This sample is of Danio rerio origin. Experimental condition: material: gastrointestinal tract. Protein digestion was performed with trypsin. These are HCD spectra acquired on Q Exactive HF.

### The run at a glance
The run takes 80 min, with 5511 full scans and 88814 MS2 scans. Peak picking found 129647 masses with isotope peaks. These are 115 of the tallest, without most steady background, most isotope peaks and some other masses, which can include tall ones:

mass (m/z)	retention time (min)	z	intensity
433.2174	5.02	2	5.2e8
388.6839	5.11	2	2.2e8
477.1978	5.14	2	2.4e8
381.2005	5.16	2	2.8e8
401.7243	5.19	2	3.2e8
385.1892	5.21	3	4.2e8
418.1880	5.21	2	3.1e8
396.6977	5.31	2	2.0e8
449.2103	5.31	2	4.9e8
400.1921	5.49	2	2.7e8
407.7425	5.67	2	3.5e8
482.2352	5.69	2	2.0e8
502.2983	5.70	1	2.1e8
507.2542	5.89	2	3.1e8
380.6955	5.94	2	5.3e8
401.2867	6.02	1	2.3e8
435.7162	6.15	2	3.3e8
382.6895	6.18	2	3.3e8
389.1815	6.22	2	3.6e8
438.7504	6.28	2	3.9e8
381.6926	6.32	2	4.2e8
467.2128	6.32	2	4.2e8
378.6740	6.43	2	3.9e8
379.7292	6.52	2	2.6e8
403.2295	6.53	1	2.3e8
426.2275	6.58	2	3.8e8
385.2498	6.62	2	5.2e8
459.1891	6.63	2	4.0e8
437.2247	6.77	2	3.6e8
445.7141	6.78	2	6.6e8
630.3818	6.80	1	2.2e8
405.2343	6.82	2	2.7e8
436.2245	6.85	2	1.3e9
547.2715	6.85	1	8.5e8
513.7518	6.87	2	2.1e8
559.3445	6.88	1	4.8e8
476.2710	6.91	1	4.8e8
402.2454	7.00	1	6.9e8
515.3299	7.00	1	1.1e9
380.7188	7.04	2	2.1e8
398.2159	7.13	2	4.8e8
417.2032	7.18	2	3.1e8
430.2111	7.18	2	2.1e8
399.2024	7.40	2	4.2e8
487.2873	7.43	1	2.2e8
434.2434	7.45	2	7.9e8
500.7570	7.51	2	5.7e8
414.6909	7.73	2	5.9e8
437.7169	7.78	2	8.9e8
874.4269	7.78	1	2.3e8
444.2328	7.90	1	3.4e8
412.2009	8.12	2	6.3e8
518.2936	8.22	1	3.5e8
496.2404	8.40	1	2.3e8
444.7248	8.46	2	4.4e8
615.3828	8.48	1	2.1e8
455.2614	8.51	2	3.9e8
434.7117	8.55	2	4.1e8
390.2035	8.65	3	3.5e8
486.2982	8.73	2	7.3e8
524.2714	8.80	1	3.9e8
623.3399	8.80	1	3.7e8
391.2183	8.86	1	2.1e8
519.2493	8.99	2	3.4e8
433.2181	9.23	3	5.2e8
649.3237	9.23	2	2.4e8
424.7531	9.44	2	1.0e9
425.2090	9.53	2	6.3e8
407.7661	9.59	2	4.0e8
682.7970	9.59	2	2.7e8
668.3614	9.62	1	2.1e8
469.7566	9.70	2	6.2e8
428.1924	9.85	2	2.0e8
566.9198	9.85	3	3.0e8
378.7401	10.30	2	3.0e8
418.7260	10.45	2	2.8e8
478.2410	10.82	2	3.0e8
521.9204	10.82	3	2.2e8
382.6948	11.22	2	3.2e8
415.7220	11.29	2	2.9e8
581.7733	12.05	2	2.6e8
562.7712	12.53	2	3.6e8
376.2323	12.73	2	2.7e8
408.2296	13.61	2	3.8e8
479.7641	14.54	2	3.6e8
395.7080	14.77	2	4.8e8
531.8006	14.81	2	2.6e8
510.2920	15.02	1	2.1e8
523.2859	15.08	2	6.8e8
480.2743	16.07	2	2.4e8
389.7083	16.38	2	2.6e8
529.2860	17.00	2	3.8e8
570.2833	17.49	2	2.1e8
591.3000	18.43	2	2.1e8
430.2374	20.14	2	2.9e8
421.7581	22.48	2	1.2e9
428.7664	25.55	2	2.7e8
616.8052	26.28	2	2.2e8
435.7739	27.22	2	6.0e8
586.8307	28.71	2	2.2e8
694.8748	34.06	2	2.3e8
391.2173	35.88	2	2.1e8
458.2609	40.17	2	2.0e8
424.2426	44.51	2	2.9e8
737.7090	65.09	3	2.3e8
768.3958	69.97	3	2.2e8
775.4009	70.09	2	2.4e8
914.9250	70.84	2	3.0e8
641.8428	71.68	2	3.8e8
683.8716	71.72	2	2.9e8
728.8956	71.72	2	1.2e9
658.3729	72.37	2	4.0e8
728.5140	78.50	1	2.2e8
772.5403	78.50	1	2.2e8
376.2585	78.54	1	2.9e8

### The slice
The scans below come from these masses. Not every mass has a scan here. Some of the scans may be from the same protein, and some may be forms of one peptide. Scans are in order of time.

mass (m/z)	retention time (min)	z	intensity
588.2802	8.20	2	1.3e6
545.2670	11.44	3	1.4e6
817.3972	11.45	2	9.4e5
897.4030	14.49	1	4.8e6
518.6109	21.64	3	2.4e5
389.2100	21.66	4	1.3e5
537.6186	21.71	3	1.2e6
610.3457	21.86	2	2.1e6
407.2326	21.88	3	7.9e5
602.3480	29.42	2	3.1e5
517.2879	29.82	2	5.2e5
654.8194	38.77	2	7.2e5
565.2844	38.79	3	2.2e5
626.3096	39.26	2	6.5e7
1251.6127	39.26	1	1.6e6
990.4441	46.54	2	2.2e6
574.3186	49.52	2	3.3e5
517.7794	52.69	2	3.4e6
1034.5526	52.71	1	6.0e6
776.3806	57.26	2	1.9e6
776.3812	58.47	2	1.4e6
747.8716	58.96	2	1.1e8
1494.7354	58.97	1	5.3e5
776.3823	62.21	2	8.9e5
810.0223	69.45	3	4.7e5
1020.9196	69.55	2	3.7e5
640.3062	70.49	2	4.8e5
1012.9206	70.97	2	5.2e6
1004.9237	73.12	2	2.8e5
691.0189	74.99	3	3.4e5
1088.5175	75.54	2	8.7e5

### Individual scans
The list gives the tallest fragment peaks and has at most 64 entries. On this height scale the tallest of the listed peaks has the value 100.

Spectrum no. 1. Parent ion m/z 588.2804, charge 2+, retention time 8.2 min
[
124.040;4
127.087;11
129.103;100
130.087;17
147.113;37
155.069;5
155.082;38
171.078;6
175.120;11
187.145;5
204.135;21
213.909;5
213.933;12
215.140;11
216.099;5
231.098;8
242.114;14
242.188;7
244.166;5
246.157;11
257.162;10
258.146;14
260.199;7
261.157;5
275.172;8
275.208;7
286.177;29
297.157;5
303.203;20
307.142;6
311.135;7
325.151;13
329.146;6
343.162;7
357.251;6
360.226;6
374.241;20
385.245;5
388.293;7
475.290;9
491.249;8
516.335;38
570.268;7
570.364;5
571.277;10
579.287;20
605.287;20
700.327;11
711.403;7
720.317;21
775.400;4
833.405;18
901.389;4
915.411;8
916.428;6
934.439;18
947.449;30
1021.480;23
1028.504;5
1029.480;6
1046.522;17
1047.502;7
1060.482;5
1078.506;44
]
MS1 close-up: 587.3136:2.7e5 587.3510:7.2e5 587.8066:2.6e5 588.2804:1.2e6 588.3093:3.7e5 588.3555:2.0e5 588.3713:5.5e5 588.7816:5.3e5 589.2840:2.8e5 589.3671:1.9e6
Best match: PGSTLDNSEQK
Probability correct: 99%
Source protein: Mitochondrial import inner membrane translocase subunit Tim13 (timm13, Q6DGJ3)
Fragment assignments: 127.09: a2; 129.10: y1-H2O; 130.09: y1-NH3; 147.11: y1; 155.08: b2; 242.11: b3; 257.16: y2-H2O; 258.15: y2-NH3; 275.17: y2; 325.15: b4-H2O; 343.16: b4; 491.25: y4; 571.28: b6; 605.29: y5; 720.32: y6; 833.41: y7; 901.39: b9; 916.43: y8-H2O; 934.44: y8; 1021.48: y9; 1060.48: y10-H2O; 1078.51: y10

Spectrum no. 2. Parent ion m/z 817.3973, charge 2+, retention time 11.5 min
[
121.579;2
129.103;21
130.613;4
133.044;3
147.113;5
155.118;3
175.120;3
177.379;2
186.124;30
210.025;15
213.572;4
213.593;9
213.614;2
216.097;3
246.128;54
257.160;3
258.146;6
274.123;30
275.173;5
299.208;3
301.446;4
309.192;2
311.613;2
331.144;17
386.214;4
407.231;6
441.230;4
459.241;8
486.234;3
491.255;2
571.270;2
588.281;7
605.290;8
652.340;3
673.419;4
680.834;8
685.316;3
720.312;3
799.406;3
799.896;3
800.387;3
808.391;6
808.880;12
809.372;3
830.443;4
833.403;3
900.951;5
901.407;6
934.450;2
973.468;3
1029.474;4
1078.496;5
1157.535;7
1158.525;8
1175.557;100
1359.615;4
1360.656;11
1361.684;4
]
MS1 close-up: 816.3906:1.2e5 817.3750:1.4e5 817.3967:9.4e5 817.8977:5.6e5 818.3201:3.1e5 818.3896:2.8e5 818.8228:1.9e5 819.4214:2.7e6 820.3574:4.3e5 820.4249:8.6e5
Compared with scan 1, this peptide measures about 458.23 Da heavier. Shared peaks include that scan's y1, y2, y4, y5, y6, y7, y8 and y10. Shifted by that mass: that scan's b9 to 1359.62 (b13 here).
Best match: C[Carbamidomethyl]IGKPGSTLDNSEQK
Probability correct: 99%
Source protein: Mitochondrial import inner membrane translocase subunit Tim13 (timm13, Q6DGJ3)
Fragment assignments: 129.10: y1-H2O; 133.04: a1; 147.11: y1; 186.12: int GK; 246.13: a2; 257.16: y2-H2O; 258.15: y2-NH3; 274.12: b2; 275.17: y2; 299.21: int IGK; 331.14: b3; 441.23: b4-H2O; 459.24: b4; 491.26: y4; 571.27: int PGSTLD; 588.28: y11²⁺; 605.29: y5; 652.34: y12²⁺; 680.83: y13²⁺; 720.31: y6; 808.39: precursor-H2O²⁺; 808.88: precursor-NH3²⁺; 833.40: y7; 934.45: y8; 1078.50: y10; 1157.54: y11-H2O; 1158.53: y11-NH3; 1175.56: y11; 1359.62: b13; 1360.66: y13

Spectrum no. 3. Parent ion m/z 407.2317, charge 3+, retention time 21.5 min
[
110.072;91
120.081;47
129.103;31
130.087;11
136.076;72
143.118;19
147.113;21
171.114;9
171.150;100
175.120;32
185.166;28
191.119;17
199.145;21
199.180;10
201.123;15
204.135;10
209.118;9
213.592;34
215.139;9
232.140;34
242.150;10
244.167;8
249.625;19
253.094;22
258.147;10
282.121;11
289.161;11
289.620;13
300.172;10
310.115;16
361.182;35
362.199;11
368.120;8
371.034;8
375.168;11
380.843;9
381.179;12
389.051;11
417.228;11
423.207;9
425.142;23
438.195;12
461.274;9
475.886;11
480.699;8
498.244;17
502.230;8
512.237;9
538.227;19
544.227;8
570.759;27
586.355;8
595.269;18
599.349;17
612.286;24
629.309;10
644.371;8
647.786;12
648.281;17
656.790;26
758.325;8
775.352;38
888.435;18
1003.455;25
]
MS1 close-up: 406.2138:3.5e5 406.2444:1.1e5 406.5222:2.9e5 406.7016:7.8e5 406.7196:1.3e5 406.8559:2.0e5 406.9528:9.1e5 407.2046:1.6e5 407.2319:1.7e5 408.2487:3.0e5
Best match: RLM[Oxidation]LSAAVSAGK
Probability correct: 90%
Source protein: chitinase (chia.2, Q6P006)
Fragment assignments: 129.10: y1-H2O; 130.09: y1-NH3; 147.11: y1; 204.14: y2; 209.12: b3²⁺; 258.15: y3-NH3; 300.17: b5-H2O²⁺; 417.23: b3; 461.27: y5
Likely also present: VVLGDHDIYNHEGR [z=4] - 175.12: y1; 199.15: b2; 232.14: y2; 361.18: y3; 498.24: y4; 612.29: y5; 775.35: y6; 888.44: y7; 1003.46: y8

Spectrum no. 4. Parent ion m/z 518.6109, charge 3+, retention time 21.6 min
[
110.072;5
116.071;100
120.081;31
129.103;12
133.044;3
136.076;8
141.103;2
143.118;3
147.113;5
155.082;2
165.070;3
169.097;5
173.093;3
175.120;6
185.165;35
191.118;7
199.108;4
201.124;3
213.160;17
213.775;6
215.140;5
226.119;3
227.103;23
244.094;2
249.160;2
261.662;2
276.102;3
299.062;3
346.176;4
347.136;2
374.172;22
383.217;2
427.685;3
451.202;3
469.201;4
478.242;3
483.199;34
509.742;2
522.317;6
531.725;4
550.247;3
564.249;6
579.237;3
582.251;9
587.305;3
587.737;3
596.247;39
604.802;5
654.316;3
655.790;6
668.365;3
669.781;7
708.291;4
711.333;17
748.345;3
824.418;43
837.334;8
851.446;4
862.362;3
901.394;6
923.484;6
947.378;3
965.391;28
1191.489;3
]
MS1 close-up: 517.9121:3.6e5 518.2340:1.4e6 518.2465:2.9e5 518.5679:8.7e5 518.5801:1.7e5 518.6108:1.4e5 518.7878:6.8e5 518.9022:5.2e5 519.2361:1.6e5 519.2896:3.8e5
Best match: AFNELKNTNPHLR
Probability correct: 90%
Source protein: chitinase (chia.2, Q6P006)
Fragment assignments: 110.07: immonium H; 120.08: immonium F; 175.12: y1; 191.12: a2; 261.66: y4²⁺; 522.32: y4; 668.37: y11²⁺; 851.45: y7

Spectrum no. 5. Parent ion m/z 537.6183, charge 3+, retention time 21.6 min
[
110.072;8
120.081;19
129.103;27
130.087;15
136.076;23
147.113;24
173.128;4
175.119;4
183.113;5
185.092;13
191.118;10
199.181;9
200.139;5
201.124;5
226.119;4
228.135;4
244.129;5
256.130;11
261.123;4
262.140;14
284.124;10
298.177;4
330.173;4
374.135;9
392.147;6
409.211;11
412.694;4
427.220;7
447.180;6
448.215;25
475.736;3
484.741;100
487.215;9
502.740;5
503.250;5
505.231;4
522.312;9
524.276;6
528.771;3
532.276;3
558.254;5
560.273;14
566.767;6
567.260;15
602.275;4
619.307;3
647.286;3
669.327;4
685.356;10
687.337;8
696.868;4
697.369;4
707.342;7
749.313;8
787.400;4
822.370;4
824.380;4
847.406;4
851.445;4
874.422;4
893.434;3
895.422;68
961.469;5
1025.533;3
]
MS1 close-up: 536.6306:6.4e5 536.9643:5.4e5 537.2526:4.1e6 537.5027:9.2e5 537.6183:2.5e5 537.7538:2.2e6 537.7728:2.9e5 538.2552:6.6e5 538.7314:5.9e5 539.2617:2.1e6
Best match: AFNELK[Carbamidomethyl]NTNPHLR
Probability correct: 20%
Other contenders: AFNE[Carbamidomethyl]LKNTNPHLR, 10%
Source protein: chitinase (chia.2, Q6P006), if the peptide is right
Fragment assignments, assuming the first: 110.07: immonium H; 120.08: immonium F; 175.12: y1; 191.12: a2; 522.31: y4; 558.25: b5-NH3; 696.87: y11²⁺; 697.37: y11²⁺ isotope; 851.45: y7

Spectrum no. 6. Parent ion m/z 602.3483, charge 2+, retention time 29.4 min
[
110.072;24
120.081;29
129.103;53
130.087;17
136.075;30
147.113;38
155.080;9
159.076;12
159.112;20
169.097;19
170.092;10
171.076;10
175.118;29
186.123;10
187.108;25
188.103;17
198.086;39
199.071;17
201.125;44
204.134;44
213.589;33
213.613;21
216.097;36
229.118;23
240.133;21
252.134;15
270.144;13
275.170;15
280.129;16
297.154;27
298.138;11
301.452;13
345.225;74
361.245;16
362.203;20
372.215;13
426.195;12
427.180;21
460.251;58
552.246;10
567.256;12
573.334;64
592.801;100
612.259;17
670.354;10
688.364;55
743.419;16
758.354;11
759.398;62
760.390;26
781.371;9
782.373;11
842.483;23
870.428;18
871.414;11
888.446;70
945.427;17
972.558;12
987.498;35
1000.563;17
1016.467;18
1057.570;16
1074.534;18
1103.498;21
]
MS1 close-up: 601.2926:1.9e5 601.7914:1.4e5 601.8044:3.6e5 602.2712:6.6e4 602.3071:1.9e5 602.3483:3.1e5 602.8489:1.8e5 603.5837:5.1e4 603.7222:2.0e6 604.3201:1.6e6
Best match: RLMLSAAVSAGK
Probability correct: 90%
Source protein: chitinase (chia.2, Q6P006)
Fragment assignments: 129.10: y1-H2O; 130.09: y1-NH3; 147.11: y1; 186.12: y2-H2O; 187.11: y2-NH3; 204.13: y2; 275.17: y3; 362.20: y4; 372.22: b7²⁺; 743.42: b7; 842.48: b8; 972.56: a10; 1000.56: b10; 1057.57: b11

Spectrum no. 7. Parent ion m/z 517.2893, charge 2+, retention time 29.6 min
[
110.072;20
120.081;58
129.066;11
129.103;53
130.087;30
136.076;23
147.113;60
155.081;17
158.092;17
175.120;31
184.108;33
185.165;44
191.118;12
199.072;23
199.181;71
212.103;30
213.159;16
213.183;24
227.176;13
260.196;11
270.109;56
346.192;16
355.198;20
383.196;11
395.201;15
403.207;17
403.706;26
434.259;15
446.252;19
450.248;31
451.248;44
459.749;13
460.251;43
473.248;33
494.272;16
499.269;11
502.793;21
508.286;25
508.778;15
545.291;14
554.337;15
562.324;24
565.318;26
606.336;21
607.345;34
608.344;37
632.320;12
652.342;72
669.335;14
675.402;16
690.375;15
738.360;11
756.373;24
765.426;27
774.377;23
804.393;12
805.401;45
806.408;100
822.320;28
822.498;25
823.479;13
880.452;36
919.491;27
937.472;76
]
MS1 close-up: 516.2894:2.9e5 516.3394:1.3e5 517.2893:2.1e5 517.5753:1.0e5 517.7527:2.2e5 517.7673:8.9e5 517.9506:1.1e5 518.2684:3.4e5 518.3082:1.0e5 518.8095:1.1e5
Best match: QT[Dehydrated]FIQSSIK
Probability correct: 85%
Source protein: chitinase (chia.2, Q6P006)
Fragment assignments: 120.08: immonium F; 129.10: y1-H2O; 130.09: y1-NH3; 147.11: y1; 184.11: a2; 212.10: b2; 260.20: y2; 434.26: y4; 508.29: precursor-H2O²⁺; 508.78: precursor-NH3²⁺; 545.29: y5-NH3; 562.32: y5; 669.34: b6-H2O; 675.40: y6; 756.37: b7-H2O; 774.38: b7

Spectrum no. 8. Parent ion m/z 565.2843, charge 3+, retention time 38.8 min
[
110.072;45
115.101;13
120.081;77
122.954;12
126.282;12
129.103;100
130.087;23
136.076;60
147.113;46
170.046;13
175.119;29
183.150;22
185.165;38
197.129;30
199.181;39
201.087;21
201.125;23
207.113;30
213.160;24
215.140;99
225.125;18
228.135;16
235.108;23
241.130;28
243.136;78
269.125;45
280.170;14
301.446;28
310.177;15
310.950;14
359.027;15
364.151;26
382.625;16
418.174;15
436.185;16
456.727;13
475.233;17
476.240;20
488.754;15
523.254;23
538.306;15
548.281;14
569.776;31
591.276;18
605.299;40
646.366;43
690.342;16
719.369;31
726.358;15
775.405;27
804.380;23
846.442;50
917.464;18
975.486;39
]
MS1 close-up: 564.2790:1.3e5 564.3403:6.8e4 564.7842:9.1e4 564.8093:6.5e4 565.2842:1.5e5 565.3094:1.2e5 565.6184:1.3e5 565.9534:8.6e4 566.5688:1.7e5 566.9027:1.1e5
Best match: ELLEAYEAEGK[Carbamidomethyl]ATGR
Probability correct: 70%
Source protein: chitinase (chia.2, Q6P006), if the peptide is right
Fragment assignments: 136.08: immonium Y; 175.12: y1; 215.14: a2; 225.13: b2-H2O; 243.14: b2; 364.15: int EAY; 569.78: y10²⁺; 605.30: y11²⁺; 646.37: y6; 719.37: b6; 726.36: y13²⁺; 775.41: y7; 846.44: y8; 975.49: y9

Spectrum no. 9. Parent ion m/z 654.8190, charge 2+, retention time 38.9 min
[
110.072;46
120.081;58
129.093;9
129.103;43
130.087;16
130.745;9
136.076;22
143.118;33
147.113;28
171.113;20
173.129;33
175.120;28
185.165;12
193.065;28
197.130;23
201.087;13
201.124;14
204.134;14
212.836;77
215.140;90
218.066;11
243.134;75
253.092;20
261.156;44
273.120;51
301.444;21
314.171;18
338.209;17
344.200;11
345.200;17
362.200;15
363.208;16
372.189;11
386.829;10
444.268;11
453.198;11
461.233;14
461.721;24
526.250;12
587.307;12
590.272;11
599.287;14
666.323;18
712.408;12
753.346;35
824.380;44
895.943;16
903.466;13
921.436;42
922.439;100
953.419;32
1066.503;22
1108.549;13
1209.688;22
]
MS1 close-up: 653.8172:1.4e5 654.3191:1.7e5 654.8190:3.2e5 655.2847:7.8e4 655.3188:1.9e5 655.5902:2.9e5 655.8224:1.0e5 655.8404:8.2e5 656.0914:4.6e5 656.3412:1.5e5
Best match: ELLEAYEAE[Carbamidomethyl]GK
Probability correct: 70%
Source protein: chitinase (chia.2, Q6P006), if the peptide is right
Fragment assignments: 129.10: y1-H2O; 130.09: y1-NH3; 136.08: immonium Y; 147.11: y1; 204.13: y2; 215.14: a2; 243.13: b2; 314.17: int LEA; 338.21: b3-H2O; 372.19: y3-H2O; 461.23: y4; 590.27: y5; 753.35: y6; 824.38: y7; 953.42: y8; 1066.50: y9

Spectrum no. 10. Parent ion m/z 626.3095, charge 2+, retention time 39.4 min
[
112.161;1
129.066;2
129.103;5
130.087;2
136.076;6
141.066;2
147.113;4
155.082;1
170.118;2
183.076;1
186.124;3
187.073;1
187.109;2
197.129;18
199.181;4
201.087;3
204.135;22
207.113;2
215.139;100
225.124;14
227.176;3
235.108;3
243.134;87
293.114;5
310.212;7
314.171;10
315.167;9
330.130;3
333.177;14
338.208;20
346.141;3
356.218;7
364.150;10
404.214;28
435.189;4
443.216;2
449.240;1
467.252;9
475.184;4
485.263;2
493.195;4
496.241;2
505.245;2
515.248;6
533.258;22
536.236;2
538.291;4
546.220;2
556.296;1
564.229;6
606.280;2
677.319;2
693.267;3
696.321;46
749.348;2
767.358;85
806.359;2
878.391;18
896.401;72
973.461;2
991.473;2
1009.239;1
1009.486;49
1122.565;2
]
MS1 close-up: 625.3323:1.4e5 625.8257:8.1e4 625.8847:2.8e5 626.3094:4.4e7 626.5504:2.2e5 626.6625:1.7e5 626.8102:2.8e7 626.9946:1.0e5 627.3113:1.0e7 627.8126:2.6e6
Best match: ELLEAYEAEGK
Probability correct: 99%
Source protein: chitinase (chia.2, Q6P006)
Fragment assignments: 129.10: y1-H2O; 130.09: y1-NH3; 136.08: immonium Y; 147.11: y1; 183.08: int EA-H2O; 186.12: y2-H2O; 187.07: int EG; 187.11: y2-NH3; 199.18: int LL-CO; 201.09: int EA; 204.14: y2; 207.11: int AY-CO; 215.14: a2; 225.12: b2-H2O; 227.18: int LL; 235.11: int AY; 243.13: b2; 293.11: int YE; 314.17: int LEA; 315.17: y3-H2O; 330.13: int EAE; 333.18: y3; 338.21: b3-H2O; 346.14: int EAY-H2O; 356.22: b3; 364.15: int EAY; 404.21: y4; 435.19: int AYEA; 467.25: b4-H2O; 485.26: b4; 493.20: int EAYE; 496.24: y9-H2O²⁺; 505.25: y9²⁺; 515.25: y5-H2O; 533.26: y5; 538.29: b5-H2O; 556.30: b5; 696.32: y6; 749.35: y7-H2O; 767.36: y7; 878.39: y8-H2O; 896.40: y8; 991.47: y9-H2O; 1009.49: y9; 1122.57: y10

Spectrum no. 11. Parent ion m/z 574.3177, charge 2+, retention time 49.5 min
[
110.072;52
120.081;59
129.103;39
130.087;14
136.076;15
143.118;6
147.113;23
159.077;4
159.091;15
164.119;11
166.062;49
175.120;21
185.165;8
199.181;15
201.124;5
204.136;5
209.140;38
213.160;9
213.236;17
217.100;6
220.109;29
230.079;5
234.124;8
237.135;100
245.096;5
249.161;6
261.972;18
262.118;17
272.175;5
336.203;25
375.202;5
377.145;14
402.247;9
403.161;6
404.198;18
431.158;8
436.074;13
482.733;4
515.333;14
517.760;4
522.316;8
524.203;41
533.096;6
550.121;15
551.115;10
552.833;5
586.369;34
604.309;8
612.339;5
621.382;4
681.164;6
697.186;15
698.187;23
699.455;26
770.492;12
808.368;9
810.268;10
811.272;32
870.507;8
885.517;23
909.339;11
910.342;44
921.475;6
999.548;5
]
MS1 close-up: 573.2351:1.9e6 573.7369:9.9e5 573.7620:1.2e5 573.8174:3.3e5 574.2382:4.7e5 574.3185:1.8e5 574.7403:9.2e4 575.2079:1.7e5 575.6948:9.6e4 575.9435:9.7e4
Best match: FNDALAIVQR via the M+1 peak
Probability correct: 99%
Source protein: Exportin-6 (xpo6, Q8QHJ8)
Fragment assignments: 120.08: immonium F; 175.12: y1; 234.12: a2; 245.10: b2-NH3; 262.12: b2; 377.15: b3; 402.25: y3; 431.16: b4-NH3; 515.33: y4; 586.37: y5; 699.46: y6; 770.49: y7; 885.52: y8

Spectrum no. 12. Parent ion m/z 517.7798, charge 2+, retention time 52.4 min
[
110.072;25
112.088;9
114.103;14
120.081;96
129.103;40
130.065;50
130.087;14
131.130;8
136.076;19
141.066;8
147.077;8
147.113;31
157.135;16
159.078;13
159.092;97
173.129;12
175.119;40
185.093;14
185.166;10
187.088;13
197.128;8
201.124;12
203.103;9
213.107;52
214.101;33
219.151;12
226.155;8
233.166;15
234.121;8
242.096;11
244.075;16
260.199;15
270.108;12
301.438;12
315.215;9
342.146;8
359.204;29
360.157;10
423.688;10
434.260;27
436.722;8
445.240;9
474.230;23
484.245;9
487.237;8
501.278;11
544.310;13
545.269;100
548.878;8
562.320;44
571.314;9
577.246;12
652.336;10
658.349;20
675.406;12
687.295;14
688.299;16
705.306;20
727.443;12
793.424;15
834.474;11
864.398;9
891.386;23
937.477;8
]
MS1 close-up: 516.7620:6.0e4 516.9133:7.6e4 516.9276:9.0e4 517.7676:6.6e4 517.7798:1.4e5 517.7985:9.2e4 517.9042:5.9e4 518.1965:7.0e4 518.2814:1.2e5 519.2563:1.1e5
Against scan 7, the neutral mass is about 0.98 Da heavier. Recurring here: scan 7's y1, y2, y4, y5 and y6.
Best match: [Gln->pyro-Glu]-QTFIQSSIK
Probability correct: 99%
Source protein: chitinase (chia.2, Q6P006)
Fragment assignments: 120.08: immonium F; 129.10: y1-H2O; 130.09: y1-NH3; 147.11: y1; 185.09: a2; 260.20: y2; 342.15: b3-H2O; 360.16: b3; 434.26: y4; 544.31: y5-H2O; 562.32: y5; 675.41: y6

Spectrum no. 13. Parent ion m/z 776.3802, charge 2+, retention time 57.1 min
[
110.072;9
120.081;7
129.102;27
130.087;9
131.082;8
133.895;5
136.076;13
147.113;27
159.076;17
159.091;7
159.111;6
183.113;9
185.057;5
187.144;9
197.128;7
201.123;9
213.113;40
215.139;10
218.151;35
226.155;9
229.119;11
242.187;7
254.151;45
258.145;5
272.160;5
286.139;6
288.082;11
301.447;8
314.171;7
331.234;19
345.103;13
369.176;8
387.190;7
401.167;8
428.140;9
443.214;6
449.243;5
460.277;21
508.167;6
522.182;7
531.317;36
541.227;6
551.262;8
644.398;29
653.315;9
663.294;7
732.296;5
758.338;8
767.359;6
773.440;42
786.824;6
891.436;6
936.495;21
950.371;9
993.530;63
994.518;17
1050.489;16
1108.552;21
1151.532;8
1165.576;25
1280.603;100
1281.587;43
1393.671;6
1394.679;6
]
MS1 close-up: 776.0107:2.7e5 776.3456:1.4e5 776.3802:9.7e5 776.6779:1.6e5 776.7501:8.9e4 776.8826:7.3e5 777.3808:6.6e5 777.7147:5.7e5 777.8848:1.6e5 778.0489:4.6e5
Best match: GTIDD[Carbamidomethyl]GYEIAEIAK
Probability correct: 70%
Other contenders: GTID[Carbamidomethyl]DGYEIAEIAK, 5%
Source protein: chitinase (chia.2, Q6P006), if the peptide is right
Fragment assignments, assuming the first: 129.10: y1-H2O; 130.09: y1-NH3; 131.08: a2; 136.08: immonium Y; 147.11: y1; 159.08: b2; 187.14: int TI-CO; 197.13: int TI-H2O; 201.12: y2-NH3; 215.14: int TI; 218.15: y2; 229.12: int ID; 254.15: b3-H2O; 272.16: b3; 288.08: int DD[Carbamidomethyl]; 314.17: int EIA; 331.23: y3; 345.10: int DD[Carbamidomethyl]G; 369.18: b4-H2O; 387.19: b4; 401.17: int IDD[Carbamidomethyl]; 443.21: int EIAE; 460.28: y4; 508.17: int DD[Carbamidomethyl]GY; 522.18: int D[Carbamidomethyl]GYE; 531.32: y5; 541.23: b5-H2O; 644.40: y6; 773.44: y7; 936.50: y8; 993.53: y9; 1165.58: y10; 1280.60: y11; 1393.67: y12; 1394.68: y12 isotope

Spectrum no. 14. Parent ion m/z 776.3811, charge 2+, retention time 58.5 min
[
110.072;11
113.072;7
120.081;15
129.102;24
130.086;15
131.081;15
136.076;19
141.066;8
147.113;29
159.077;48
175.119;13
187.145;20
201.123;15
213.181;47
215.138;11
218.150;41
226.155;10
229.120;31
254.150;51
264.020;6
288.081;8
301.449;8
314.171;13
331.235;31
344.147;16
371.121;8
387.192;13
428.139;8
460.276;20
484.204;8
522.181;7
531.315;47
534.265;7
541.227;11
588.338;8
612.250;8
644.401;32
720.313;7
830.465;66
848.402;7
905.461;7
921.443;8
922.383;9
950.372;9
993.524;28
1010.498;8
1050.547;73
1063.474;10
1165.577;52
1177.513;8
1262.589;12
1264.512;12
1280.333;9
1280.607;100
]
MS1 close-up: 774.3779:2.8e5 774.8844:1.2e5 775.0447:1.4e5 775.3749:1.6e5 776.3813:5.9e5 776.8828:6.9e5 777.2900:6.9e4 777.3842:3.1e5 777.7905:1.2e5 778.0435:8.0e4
Best match: GTIDDGYE[Carbamidomethyl]IAEIAK
Probability correct: 90%
Source protein: chitinase (chia.2, Q6P006)
Fragment assignments: 129.10: y1-H2O; 130.09: y1-NH3; 131.08: a2; 136.08: immonium Y; 141.07: b2-H2O; 147.11: y1; 159.08: b2; 187.15: int TI-CO; 201.12: y2-NH3; 215.14: int TI; 218.15: y2; 229.12: int ID; 254.15: b3-H2O; 288.08: int DDG; 314.17: int IAE; 331.24: y3; 344.15: int IDD; 387.19: b4; 460.28: y4; 484.20: b5-H2O; 522.18: int DGYE[Carbamidomethyl]; 531.32: y5; 541.23: b6-H2O; 644.40: y6; 830.47: y7; 993.52: y8; 1050.55: y9; 1165.58: y10; 1262.59: y11-H2O; 1280.61: y11

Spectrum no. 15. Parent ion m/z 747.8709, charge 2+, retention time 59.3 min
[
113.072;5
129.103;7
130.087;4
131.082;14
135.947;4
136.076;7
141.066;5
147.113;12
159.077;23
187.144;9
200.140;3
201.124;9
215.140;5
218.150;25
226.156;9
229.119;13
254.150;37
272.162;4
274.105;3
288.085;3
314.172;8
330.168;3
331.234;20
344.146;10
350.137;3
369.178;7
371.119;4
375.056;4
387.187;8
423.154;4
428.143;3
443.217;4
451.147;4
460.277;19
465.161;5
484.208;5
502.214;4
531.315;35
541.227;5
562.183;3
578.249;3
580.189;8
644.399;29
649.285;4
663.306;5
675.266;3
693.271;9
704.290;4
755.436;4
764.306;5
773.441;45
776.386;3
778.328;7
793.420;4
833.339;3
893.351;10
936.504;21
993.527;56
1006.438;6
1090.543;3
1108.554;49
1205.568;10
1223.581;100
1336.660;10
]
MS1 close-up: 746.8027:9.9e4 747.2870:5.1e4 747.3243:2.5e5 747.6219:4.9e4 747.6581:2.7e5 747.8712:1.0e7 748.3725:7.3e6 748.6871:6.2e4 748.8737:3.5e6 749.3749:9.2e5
Relative to scan 14, the neutral mass is about 57.02 Da lighter. Shared peaks include scan 14's b2, b4, y1, y2, y3, y4, y5 and y6. Moved by the same mass: that scan's y7 to 773.44, y8 to 936.50, y9 to 993.53, y10 to 1108.55, y11 to 1223.58.
Best match: GTIDDGYEIAEIAK
Probability correct: 99%
Source protein: chitinase (chia.2, Q6P006)
Fragment assignments: 129.10: y1-H2O; 130.09: y1-NH3; 131.08: a2; 136.08: immonium Y; 141.07: b2-H2O; 147.11: y1; 159.08: b2; 187.14: int TI-CO; 200.14: y2-H2O; 201.12: y2-NH3; 215.14: int TI; 218.15: y2; 229.12: int ID; 254.15: b3-H2O; 272.16: b3; 288.09: int DDG; 314.17: int EIA; 330.17: int TID; 331.23: y3; 344.15: int IDD; 350.14: int GYE; 369.18: b4-H2O; 387.19: b4; 443.22: int EIAE; 451.15: int DDGY; 460.28: y4; 465.16: int DGYE; 484.21: b5-H2O; 502.21: b5; 531.32: y5; 541.23: b6-H2O; 644.40: y6; 704.29: b7-H2O; 755.44: y7-H2O; 773.44: y7; 833.34: b8-H2O; 936.50: y8; 993.53: y9; 1090.54: y10-H2O; 1108.55: y10; 1205.57: y11-H2O; 1223.58: y11; 1336.66: y12

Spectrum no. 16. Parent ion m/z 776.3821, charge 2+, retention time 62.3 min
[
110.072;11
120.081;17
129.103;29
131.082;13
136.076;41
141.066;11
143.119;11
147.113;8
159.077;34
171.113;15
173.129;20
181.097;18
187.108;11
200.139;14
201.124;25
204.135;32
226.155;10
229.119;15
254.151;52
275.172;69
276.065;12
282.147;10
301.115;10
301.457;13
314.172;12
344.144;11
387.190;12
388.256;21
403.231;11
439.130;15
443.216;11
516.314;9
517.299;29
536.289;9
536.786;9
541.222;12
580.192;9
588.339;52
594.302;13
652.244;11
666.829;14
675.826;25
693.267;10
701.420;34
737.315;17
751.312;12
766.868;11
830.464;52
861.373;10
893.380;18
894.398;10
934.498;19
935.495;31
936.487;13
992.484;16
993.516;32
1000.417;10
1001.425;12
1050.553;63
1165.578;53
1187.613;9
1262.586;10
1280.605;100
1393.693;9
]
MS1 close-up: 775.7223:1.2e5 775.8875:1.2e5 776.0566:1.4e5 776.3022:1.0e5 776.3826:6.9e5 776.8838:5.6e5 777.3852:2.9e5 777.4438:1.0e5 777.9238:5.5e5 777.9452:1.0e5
Best match: unknown

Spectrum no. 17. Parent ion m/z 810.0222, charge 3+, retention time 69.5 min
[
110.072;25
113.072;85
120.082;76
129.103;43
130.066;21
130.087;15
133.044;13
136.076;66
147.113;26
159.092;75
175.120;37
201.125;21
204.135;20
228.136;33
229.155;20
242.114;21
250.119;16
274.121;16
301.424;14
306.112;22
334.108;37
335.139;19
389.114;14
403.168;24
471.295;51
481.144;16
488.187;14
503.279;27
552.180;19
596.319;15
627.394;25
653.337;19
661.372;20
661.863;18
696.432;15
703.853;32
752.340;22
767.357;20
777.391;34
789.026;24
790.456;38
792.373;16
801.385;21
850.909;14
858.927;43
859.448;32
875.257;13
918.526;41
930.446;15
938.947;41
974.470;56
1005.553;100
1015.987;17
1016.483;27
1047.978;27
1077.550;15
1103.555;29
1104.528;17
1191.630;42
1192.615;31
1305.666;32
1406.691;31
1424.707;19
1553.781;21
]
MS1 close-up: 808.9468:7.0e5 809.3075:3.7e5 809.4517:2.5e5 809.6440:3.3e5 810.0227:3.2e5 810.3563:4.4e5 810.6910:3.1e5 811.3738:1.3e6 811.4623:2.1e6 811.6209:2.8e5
Best match: SMEM[Oxidation]GC[Carbamidomethyl]YFTNWSQYRPGIGK
Probability correct: 75%
Other contenders: SM[Oxidation]EMGC[Carbamidomethyl]YFTNWSQYRPGIGK, 25%
Source protein: chitinase (chia.2, Q6P006)
Fragment assignments, assuming the first: 120.08: immonium F; 129.10: y1-H2O; 130.09: y1-NH3; 133.04: immonium C(cam); 136.08: immonium Y; 147.11: y1; 159.09: immonium W; 204.14: y2; 228.14: int GIG; 274.12: int WS; 334.11: int EM[Oxidation]G; 471.30: y5; 503.28: y9²⁺; 552.18: b5; 596.32: y10²⁺; 627.39: y6; 653.34: y11²⁺; 703.85: y12²⁺; 777.39: y13²⁺; 790.46: y7; 858.93: y14²⁺; 918.53: y8; 930.45: y15-NH3²⁺; 938.95: y15²⁺; 1005.55: y9; 1191.63: y10; 1305.67: y11; 1553.78: y13

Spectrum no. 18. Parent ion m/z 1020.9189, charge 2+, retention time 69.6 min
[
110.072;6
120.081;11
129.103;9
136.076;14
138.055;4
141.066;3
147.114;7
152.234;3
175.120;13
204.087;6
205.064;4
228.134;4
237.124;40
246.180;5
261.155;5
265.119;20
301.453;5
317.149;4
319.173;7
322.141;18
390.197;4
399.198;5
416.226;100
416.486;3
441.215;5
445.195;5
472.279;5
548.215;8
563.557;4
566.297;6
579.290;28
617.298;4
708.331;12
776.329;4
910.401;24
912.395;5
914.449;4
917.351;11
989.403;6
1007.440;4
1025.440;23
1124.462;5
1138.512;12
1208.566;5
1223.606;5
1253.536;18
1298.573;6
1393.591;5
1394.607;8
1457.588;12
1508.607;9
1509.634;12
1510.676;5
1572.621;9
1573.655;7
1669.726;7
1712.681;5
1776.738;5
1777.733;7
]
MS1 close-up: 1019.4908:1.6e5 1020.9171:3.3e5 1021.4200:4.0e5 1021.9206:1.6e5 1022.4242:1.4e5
Best match: TYGFDGM[Oxidation]DLDW[Oxidation]EYPGSR
Probability correct: 90%
Source protein: chitinase (chia.2, Q6P006)
Fragment assignments: 120.08: immonium F; 136.08: immonium Y; 175.12: y1; 205.06: int GM[Oxidation]; 237.12: a2; 265.12: b2; 319.17: y3; 322.14: b3; 399.20: y4-NH3; 416.23: y4; 579.29: y5; 708.33: y6; 910.40: y7; 1007.44: y8-H2O; 1025.44: y8; 1138.51: y9; 1253.54: y10; 1457.59: y12; 1572.62: y13; 1776.74: y15; 1777.73: y15 isotope

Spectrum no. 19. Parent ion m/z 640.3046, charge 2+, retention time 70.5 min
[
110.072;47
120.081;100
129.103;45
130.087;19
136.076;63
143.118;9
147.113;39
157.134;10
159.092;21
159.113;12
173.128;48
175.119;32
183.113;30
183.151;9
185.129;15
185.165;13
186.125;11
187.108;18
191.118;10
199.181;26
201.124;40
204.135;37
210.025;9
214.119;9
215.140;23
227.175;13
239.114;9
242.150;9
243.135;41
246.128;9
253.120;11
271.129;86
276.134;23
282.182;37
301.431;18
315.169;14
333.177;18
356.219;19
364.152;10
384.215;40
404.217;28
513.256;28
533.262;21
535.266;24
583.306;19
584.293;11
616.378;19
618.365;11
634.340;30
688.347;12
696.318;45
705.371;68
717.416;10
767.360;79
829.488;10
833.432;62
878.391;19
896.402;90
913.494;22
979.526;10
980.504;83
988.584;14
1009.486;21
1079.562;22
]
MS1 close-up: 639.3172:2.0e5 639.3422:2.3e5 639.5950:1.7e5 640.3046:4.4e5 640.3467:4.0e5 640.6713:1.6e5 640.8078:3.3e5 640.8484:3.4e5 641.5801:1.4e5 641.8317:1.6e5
Against scan 10, this peptide measures about 27.99 Da heavier. The peaks in common include scan 10's y2, y3, y4, y5, y6, y7, y8 and y9. Shifted by that mass: that scan's b2 to 271.13, b3 to 384.22, b4 to 513.26, b5 to 584.29.
Best match: [Formyl]-ELLEAYEAEGK
Probability correct: 90%
Source protein: chitinase (chia.2, Q6P006)
Fragment assignments: 129.10: y1-H2O; 130.09: y1-NH3; 136.08: immonium Y; 147.11: y1; 186.13: y2-H2O; 187.11: y2-NH3; 199.18: int LL-CO; 204.14: y2; 227.18: int LL; 243.14: a2; 253.12: b2-H2O; 271.13: b2; 315.17: y3-H2O; 333.18: y3; 356.22: a3; 364.15: int EAY; 384.22: b3; 404.22: y4; 513.26: b4; 533.26: y5; 584.29: b5; 696.32: y6; 767.36: y7; 878.39: y8-H2O; 896.40: y8; 1009.49: y9

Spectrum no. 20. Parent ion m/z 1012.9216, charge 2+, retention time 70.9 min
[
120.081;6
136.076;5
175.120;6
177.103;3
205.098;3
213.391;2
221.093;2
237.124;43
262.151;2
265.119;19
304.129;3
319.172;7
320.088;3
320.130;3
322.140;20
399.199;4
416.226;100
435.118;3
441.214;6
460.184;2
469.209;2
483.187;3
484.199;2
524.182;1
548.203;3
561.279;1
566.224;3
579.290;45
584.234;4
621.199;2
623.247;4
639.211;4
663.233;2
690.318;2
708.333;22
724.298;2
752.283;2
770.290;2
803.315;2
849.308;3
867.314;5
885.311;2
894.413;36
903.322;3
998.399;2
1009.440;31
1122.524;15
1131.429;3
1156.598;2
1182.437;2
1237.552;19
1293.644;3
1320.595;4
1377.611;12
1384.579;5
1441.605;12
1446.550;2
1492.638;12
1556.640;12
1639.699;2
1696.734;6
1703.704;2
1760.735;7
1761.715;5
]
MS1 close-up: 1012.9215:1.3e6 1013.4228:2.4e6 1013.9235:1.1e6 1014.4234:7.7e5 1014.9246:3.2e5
Against scan 18, this peptide measures about 15.99 Da lighter. Recurring here: that scan's b2, b3, y1, y3, y4, y5 and y6. Shifted by that mass: that scan's y7 to 894.41, y8 to 1009.44, y9 to 1122.52, y10 to 1237.55, y12 to 1441.61.
Best match: TYGFDGM[Oxidation]DLDWEYPGSR
Probability correct: 99%
Source protein: chitinase (chia.2, Q6P006)
Fragment assignments: 120.08: immonium F; 136.08: immonium Y; 175.12: y1; 177.10: int GF-CO; 205.10: int GF; 221.09: int YG; 237.12: a2; 262.15: y2; 265.12: b2; 304.13: b3-H2O; 319.17: y3; 322.14: b3; 399.20: y4-NH3; 416.23: y4; 435.12: int DGM[Oxidation]D; 441.21: a4; 469.21: b4; 483.19: int YGFD; 561.28: y5-H2O; 566.22: b5-H2O; 579.29: y5; 584.23: b5; 623.25: b6-H2O; 690.32: y6-H2O; 708.33: y6; 724.30: b7-CH4SO; 770.29: b7-H2O; 885.31: b8-H2O; 894.41: y7; 903.32: b8; 998.40: b9-H2O; 1009.44: y8; 1122.52: y9; 1131.43: b10; 1237.55: y10; 1320.60: y11-CH4SO; 1377.61: y12-CH4SO; 1384.58: y11; 1441.61: y12; 1446.55: b12; 1492.64: y13-CH4SO; 1556.64: y13; 1639.70: y14-CH4SO; 1696.73: y15-CH4SO; 1703.70: y14; 1760.74: y15

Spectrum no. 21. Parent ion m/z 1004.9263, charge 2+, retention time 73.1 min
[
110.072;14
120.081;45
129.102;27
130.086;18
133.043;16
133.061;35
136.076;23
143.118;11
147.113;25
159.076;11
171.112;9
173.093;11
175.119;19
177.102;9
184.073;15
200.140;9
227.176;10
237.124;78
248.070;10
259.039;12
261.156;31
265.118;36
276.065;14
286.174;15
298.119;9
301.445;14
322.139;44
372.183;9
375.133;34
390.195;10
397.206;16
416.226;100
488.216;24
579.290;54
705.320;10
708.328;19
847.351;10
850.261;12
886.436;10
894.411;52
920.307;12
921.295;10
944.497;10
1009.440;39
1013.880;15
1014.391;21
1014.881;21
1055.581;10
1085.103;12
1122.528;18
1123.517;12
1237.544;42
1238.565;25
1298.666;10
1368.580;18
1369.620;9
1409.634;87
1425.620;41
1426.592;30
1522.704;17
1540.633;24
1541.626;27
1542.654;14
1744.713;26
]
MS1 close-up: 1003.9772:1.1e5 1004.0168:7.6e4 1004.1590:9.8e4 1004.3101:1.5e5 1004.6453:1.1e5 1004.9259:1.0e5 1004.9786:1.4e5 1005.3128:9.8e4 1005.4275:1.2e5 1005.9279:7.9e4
Relative to scan 20, this peptide measures about 15.99 Da lighter. Shared peaks include that scan's y1, y4, y5, y6, y7, y8, y9 and y10. Moved by the same mass: scan 20's y11 to 1368.58, y12 to 1425.62, y13 to 1540.63, y15 to 1744.71.
Best match: TYGFDGMDLDWEYPGSR
Probability correct: 99%
Source protein: chitinase (chia.2, Q6P006)
Fragment assignments: 120.08: immonium F; 136.08: immonium Y; 175.12: y1; 237.12: a2; 265.12: b2; 322.14: b3; 416.23: y4; 579.29: y5; 708.33: y6; 894.41: y7; 1009.44: y8; 1122.53: y9; 1237.54: y10; 1368.58: y11; 1425.62: y12; 1540.63: y13; 1541.63: y13 isotope; 1744.71: y15

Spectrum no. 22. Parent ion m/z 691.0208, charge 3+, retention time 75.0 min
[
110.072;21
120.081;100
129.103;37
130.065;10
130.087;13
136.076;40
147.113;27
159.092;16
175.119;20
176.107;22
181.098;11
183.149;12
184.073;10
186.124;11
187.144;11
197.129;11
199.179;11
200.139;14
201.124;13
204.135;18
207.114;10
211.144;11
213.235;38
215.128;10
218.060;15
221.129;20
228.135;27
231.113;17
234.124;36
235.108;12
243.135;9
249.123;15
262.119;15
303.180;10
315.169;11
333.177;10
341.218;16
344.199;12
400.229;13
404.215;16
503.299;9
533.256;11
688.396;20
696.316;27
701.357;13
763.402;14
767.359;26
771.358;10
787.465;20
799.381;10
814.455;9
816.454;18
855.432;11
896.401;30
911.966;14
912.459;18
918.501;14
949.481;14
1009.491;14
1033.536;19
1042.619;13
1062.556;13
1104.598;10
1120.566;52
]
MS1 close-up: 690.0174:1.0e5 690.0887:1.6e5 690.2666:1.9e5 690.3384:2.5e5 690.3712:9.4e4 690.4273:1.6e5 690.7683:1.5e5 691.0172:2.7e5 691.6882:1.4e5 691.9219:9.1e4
Best match: FTLLC[Carbamidomethyl]K[Carbamidomethyl]ELLEAYEAEGK
Probability correct: 40%
Other contenders: FTLLC[Carbamidomethyl]KE[Carbamidomethyl]LLEAYEAEGK, 35%
Source protein: chitinase (chia.2, Q6P006), if the peptide is right
Fragment assignments, assuming the first: 120.08: immonium F; 129.10: y1-H2O; 130.09: y1-NH3; 136.08: immonium Y; 147.11: y1; 186.12: y2-H2O; 204.14: y2; 221.13: a2; 231.11: b2-H2O; 249.12: b2; 315.17: y3-H2O; 333.18: y3; 344.20: b3-H2O; 404.22: y4; 533.26: y5; 696.32: y6; 767.36: y7; 855.43: y14²⁺; 896.40: y8; 911.97: y15²⁺; 949.48: b7; 1009.49: y9; 1062.56: b8

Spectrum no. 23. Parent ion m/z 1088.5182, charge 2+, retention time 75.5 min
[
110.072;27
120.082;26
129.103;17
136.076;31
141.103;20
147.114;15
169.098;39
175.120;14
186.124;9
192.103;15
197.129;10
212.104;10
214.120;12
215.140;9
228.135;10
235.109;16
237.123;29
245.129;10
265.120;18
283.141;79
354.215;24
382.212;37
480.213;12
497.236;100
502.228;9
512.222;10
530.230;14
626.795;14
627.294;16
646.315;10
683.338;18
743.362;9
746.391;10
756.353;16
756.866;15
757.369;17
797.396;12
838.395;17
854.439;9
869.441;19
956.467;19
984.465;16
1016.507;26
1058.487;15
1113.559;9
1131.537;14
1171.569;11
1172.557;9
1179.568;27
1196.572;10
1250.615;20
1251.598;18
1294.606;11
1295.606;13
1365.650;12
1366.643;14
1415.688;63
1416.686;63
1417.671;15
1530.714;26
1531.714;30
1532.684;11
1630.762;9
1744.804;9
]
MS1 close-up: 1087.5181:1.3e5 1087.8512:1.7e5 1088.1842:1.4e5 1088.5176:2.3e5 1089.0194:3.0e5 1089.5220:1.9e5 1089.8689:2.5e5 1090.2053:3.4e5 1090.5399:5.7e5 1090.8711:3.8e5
Best match: YTPANVDPFLC[Carbamidomethyl]THLFYAF
Probability correct: 85%
Source protein: chitinase (chia.2, Q6P006)
Fragment assignments: 110.07: immonium H; 120.08: immonium F; 136.08: immonium Y; 237.12: y2; 265.12: b2; 283.14: int PAN; 382.21: int PANV; 497.24: int PANVD; 530.23: b5-NH3; 646.32: b6; 756.35: int PFLC[Carbamidomethyl]TH; 756.87: y12-H2O²⁺; 757.37: y12-H2O²⁺ isotope; 797.40: y6; 956.47: y16²⁺; 1058.49: y8; 1171.57: y9; 1415.69: y11; 1416.69: y11 isotope; 1530.71: y12; 1531.71: y12 isotope

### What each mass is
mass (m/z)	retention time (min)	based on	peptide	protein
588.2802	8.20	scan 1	PGSTLDNSEQK	timm13
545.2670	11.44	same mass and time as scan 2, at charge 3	C[Carbamidomethyl]IGKPGSTLDNSEQK	timm13
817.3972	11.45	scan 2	C[Carbamidomethyl]IGKPGSTLDNSEQK	timm13
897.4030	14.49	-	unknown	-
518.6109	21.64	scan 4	AFNELKNTNPHLR	chia.2
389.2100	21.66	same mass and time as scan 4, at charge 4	AFNELKNTNPHLR	chia.2
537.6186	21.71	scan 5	AFNELK[Carbamidomethyl]NTNPHLR (only a guess)	chia.2, if the peptide is right
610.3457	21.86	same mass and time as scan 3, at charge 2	RLM[Oxidation]LSAAVSAGK	chia.2
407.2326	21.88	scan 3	RLM[Oxidation]LSAAVSAGK	chia.2
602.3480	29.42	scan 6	RLMLSAAVSAGK	chia.2
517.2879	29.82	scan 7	QT[Dehydrated]FIQSSIK	chia.2
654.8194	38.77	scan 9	ELLEAYEAE[Carbamidomethyl]GK (uncertain)	chia.2, if the peptide is right
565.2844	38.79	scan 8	ELLEAYEAEGK[Carbamidomethyl]ATGR (uncertain)	chia.2, if the peptide is right
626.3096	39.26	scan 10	ELLEAYEAEGK	chia.2
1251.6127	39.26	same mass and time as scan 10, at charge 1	ELLEAYEAEGK	chia.2
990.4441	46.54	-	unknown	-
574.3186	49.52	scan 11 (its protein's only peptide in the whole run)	FNDALAIVQR via the M+1 peak	xpo6 (rests on one peptide)
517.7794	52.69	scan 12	[Gln->pyro-Glu]-QTFIQSSIK	chia.2
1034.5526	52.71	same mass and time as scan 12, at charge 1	[Gln->pyro-Glu]-QTFIQSSIK	chia.2
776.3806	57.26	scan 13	GTIDD[Carbamidomethyl]GYEIAEIAK (uncertain)	chia.2, if the peptide is right
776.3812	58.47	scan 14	GTIDDGYE[Carbamidomethyl]IAEIAK	chia.2
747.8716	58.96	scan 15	GTIDDGYEIAEIAK	chia.2
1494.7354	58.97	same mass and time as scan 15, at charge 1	GTIDDGYEIAEIAK	chia.2
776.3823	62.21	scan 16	unknown	-
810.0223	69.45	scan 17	SMEM[Oxidation]GC[Carbamidomethyl]YFTNWSQYRPGIGK (site uncertain)	chia.2
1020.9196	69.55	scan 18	TYGFDGM[Oxidation]DLDW[Oxidation]EYPGSR	chia.2
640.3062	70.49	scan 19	[Formyl]-ELLEAYEAEGK	chia.2
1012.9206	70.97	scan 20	TYGFDGM[Oxidation]DLDWEYPGSR	chia.2
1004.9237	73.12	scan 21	TYGFDGMDLDWEYPGSR	chia.2
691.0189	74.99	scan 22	FTLLC[Carbamidomethyl]K[Carbamidomethyl]ELLEAYEAEGK (only a guess)	chia.2, if the peptide is right
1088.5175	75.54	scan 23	YTPANVDPFLC[Carbamidomethyl]THLFYAF	chia.2

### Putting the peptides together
- Scans 1 and 2: 2 peptides of Mitochondrial import inner membrane translocase subunit Tim13 (timm13, Q6DGJ3). These scans cover residues 50-64 of its 95 residues.
- Scans 3, 4, 6, 7, 10, 12, 14, 15, 17, 18, 19, 20, 21 and 23: 8 peptides of chitinase (chia.2, Q6P006). These scans cover residues 20-57, 79-91, 117-125, 129-145, 161-171 and 177-202 of its 470 residues. Scans 5, 8, 9, 13 and 22 may belong here too.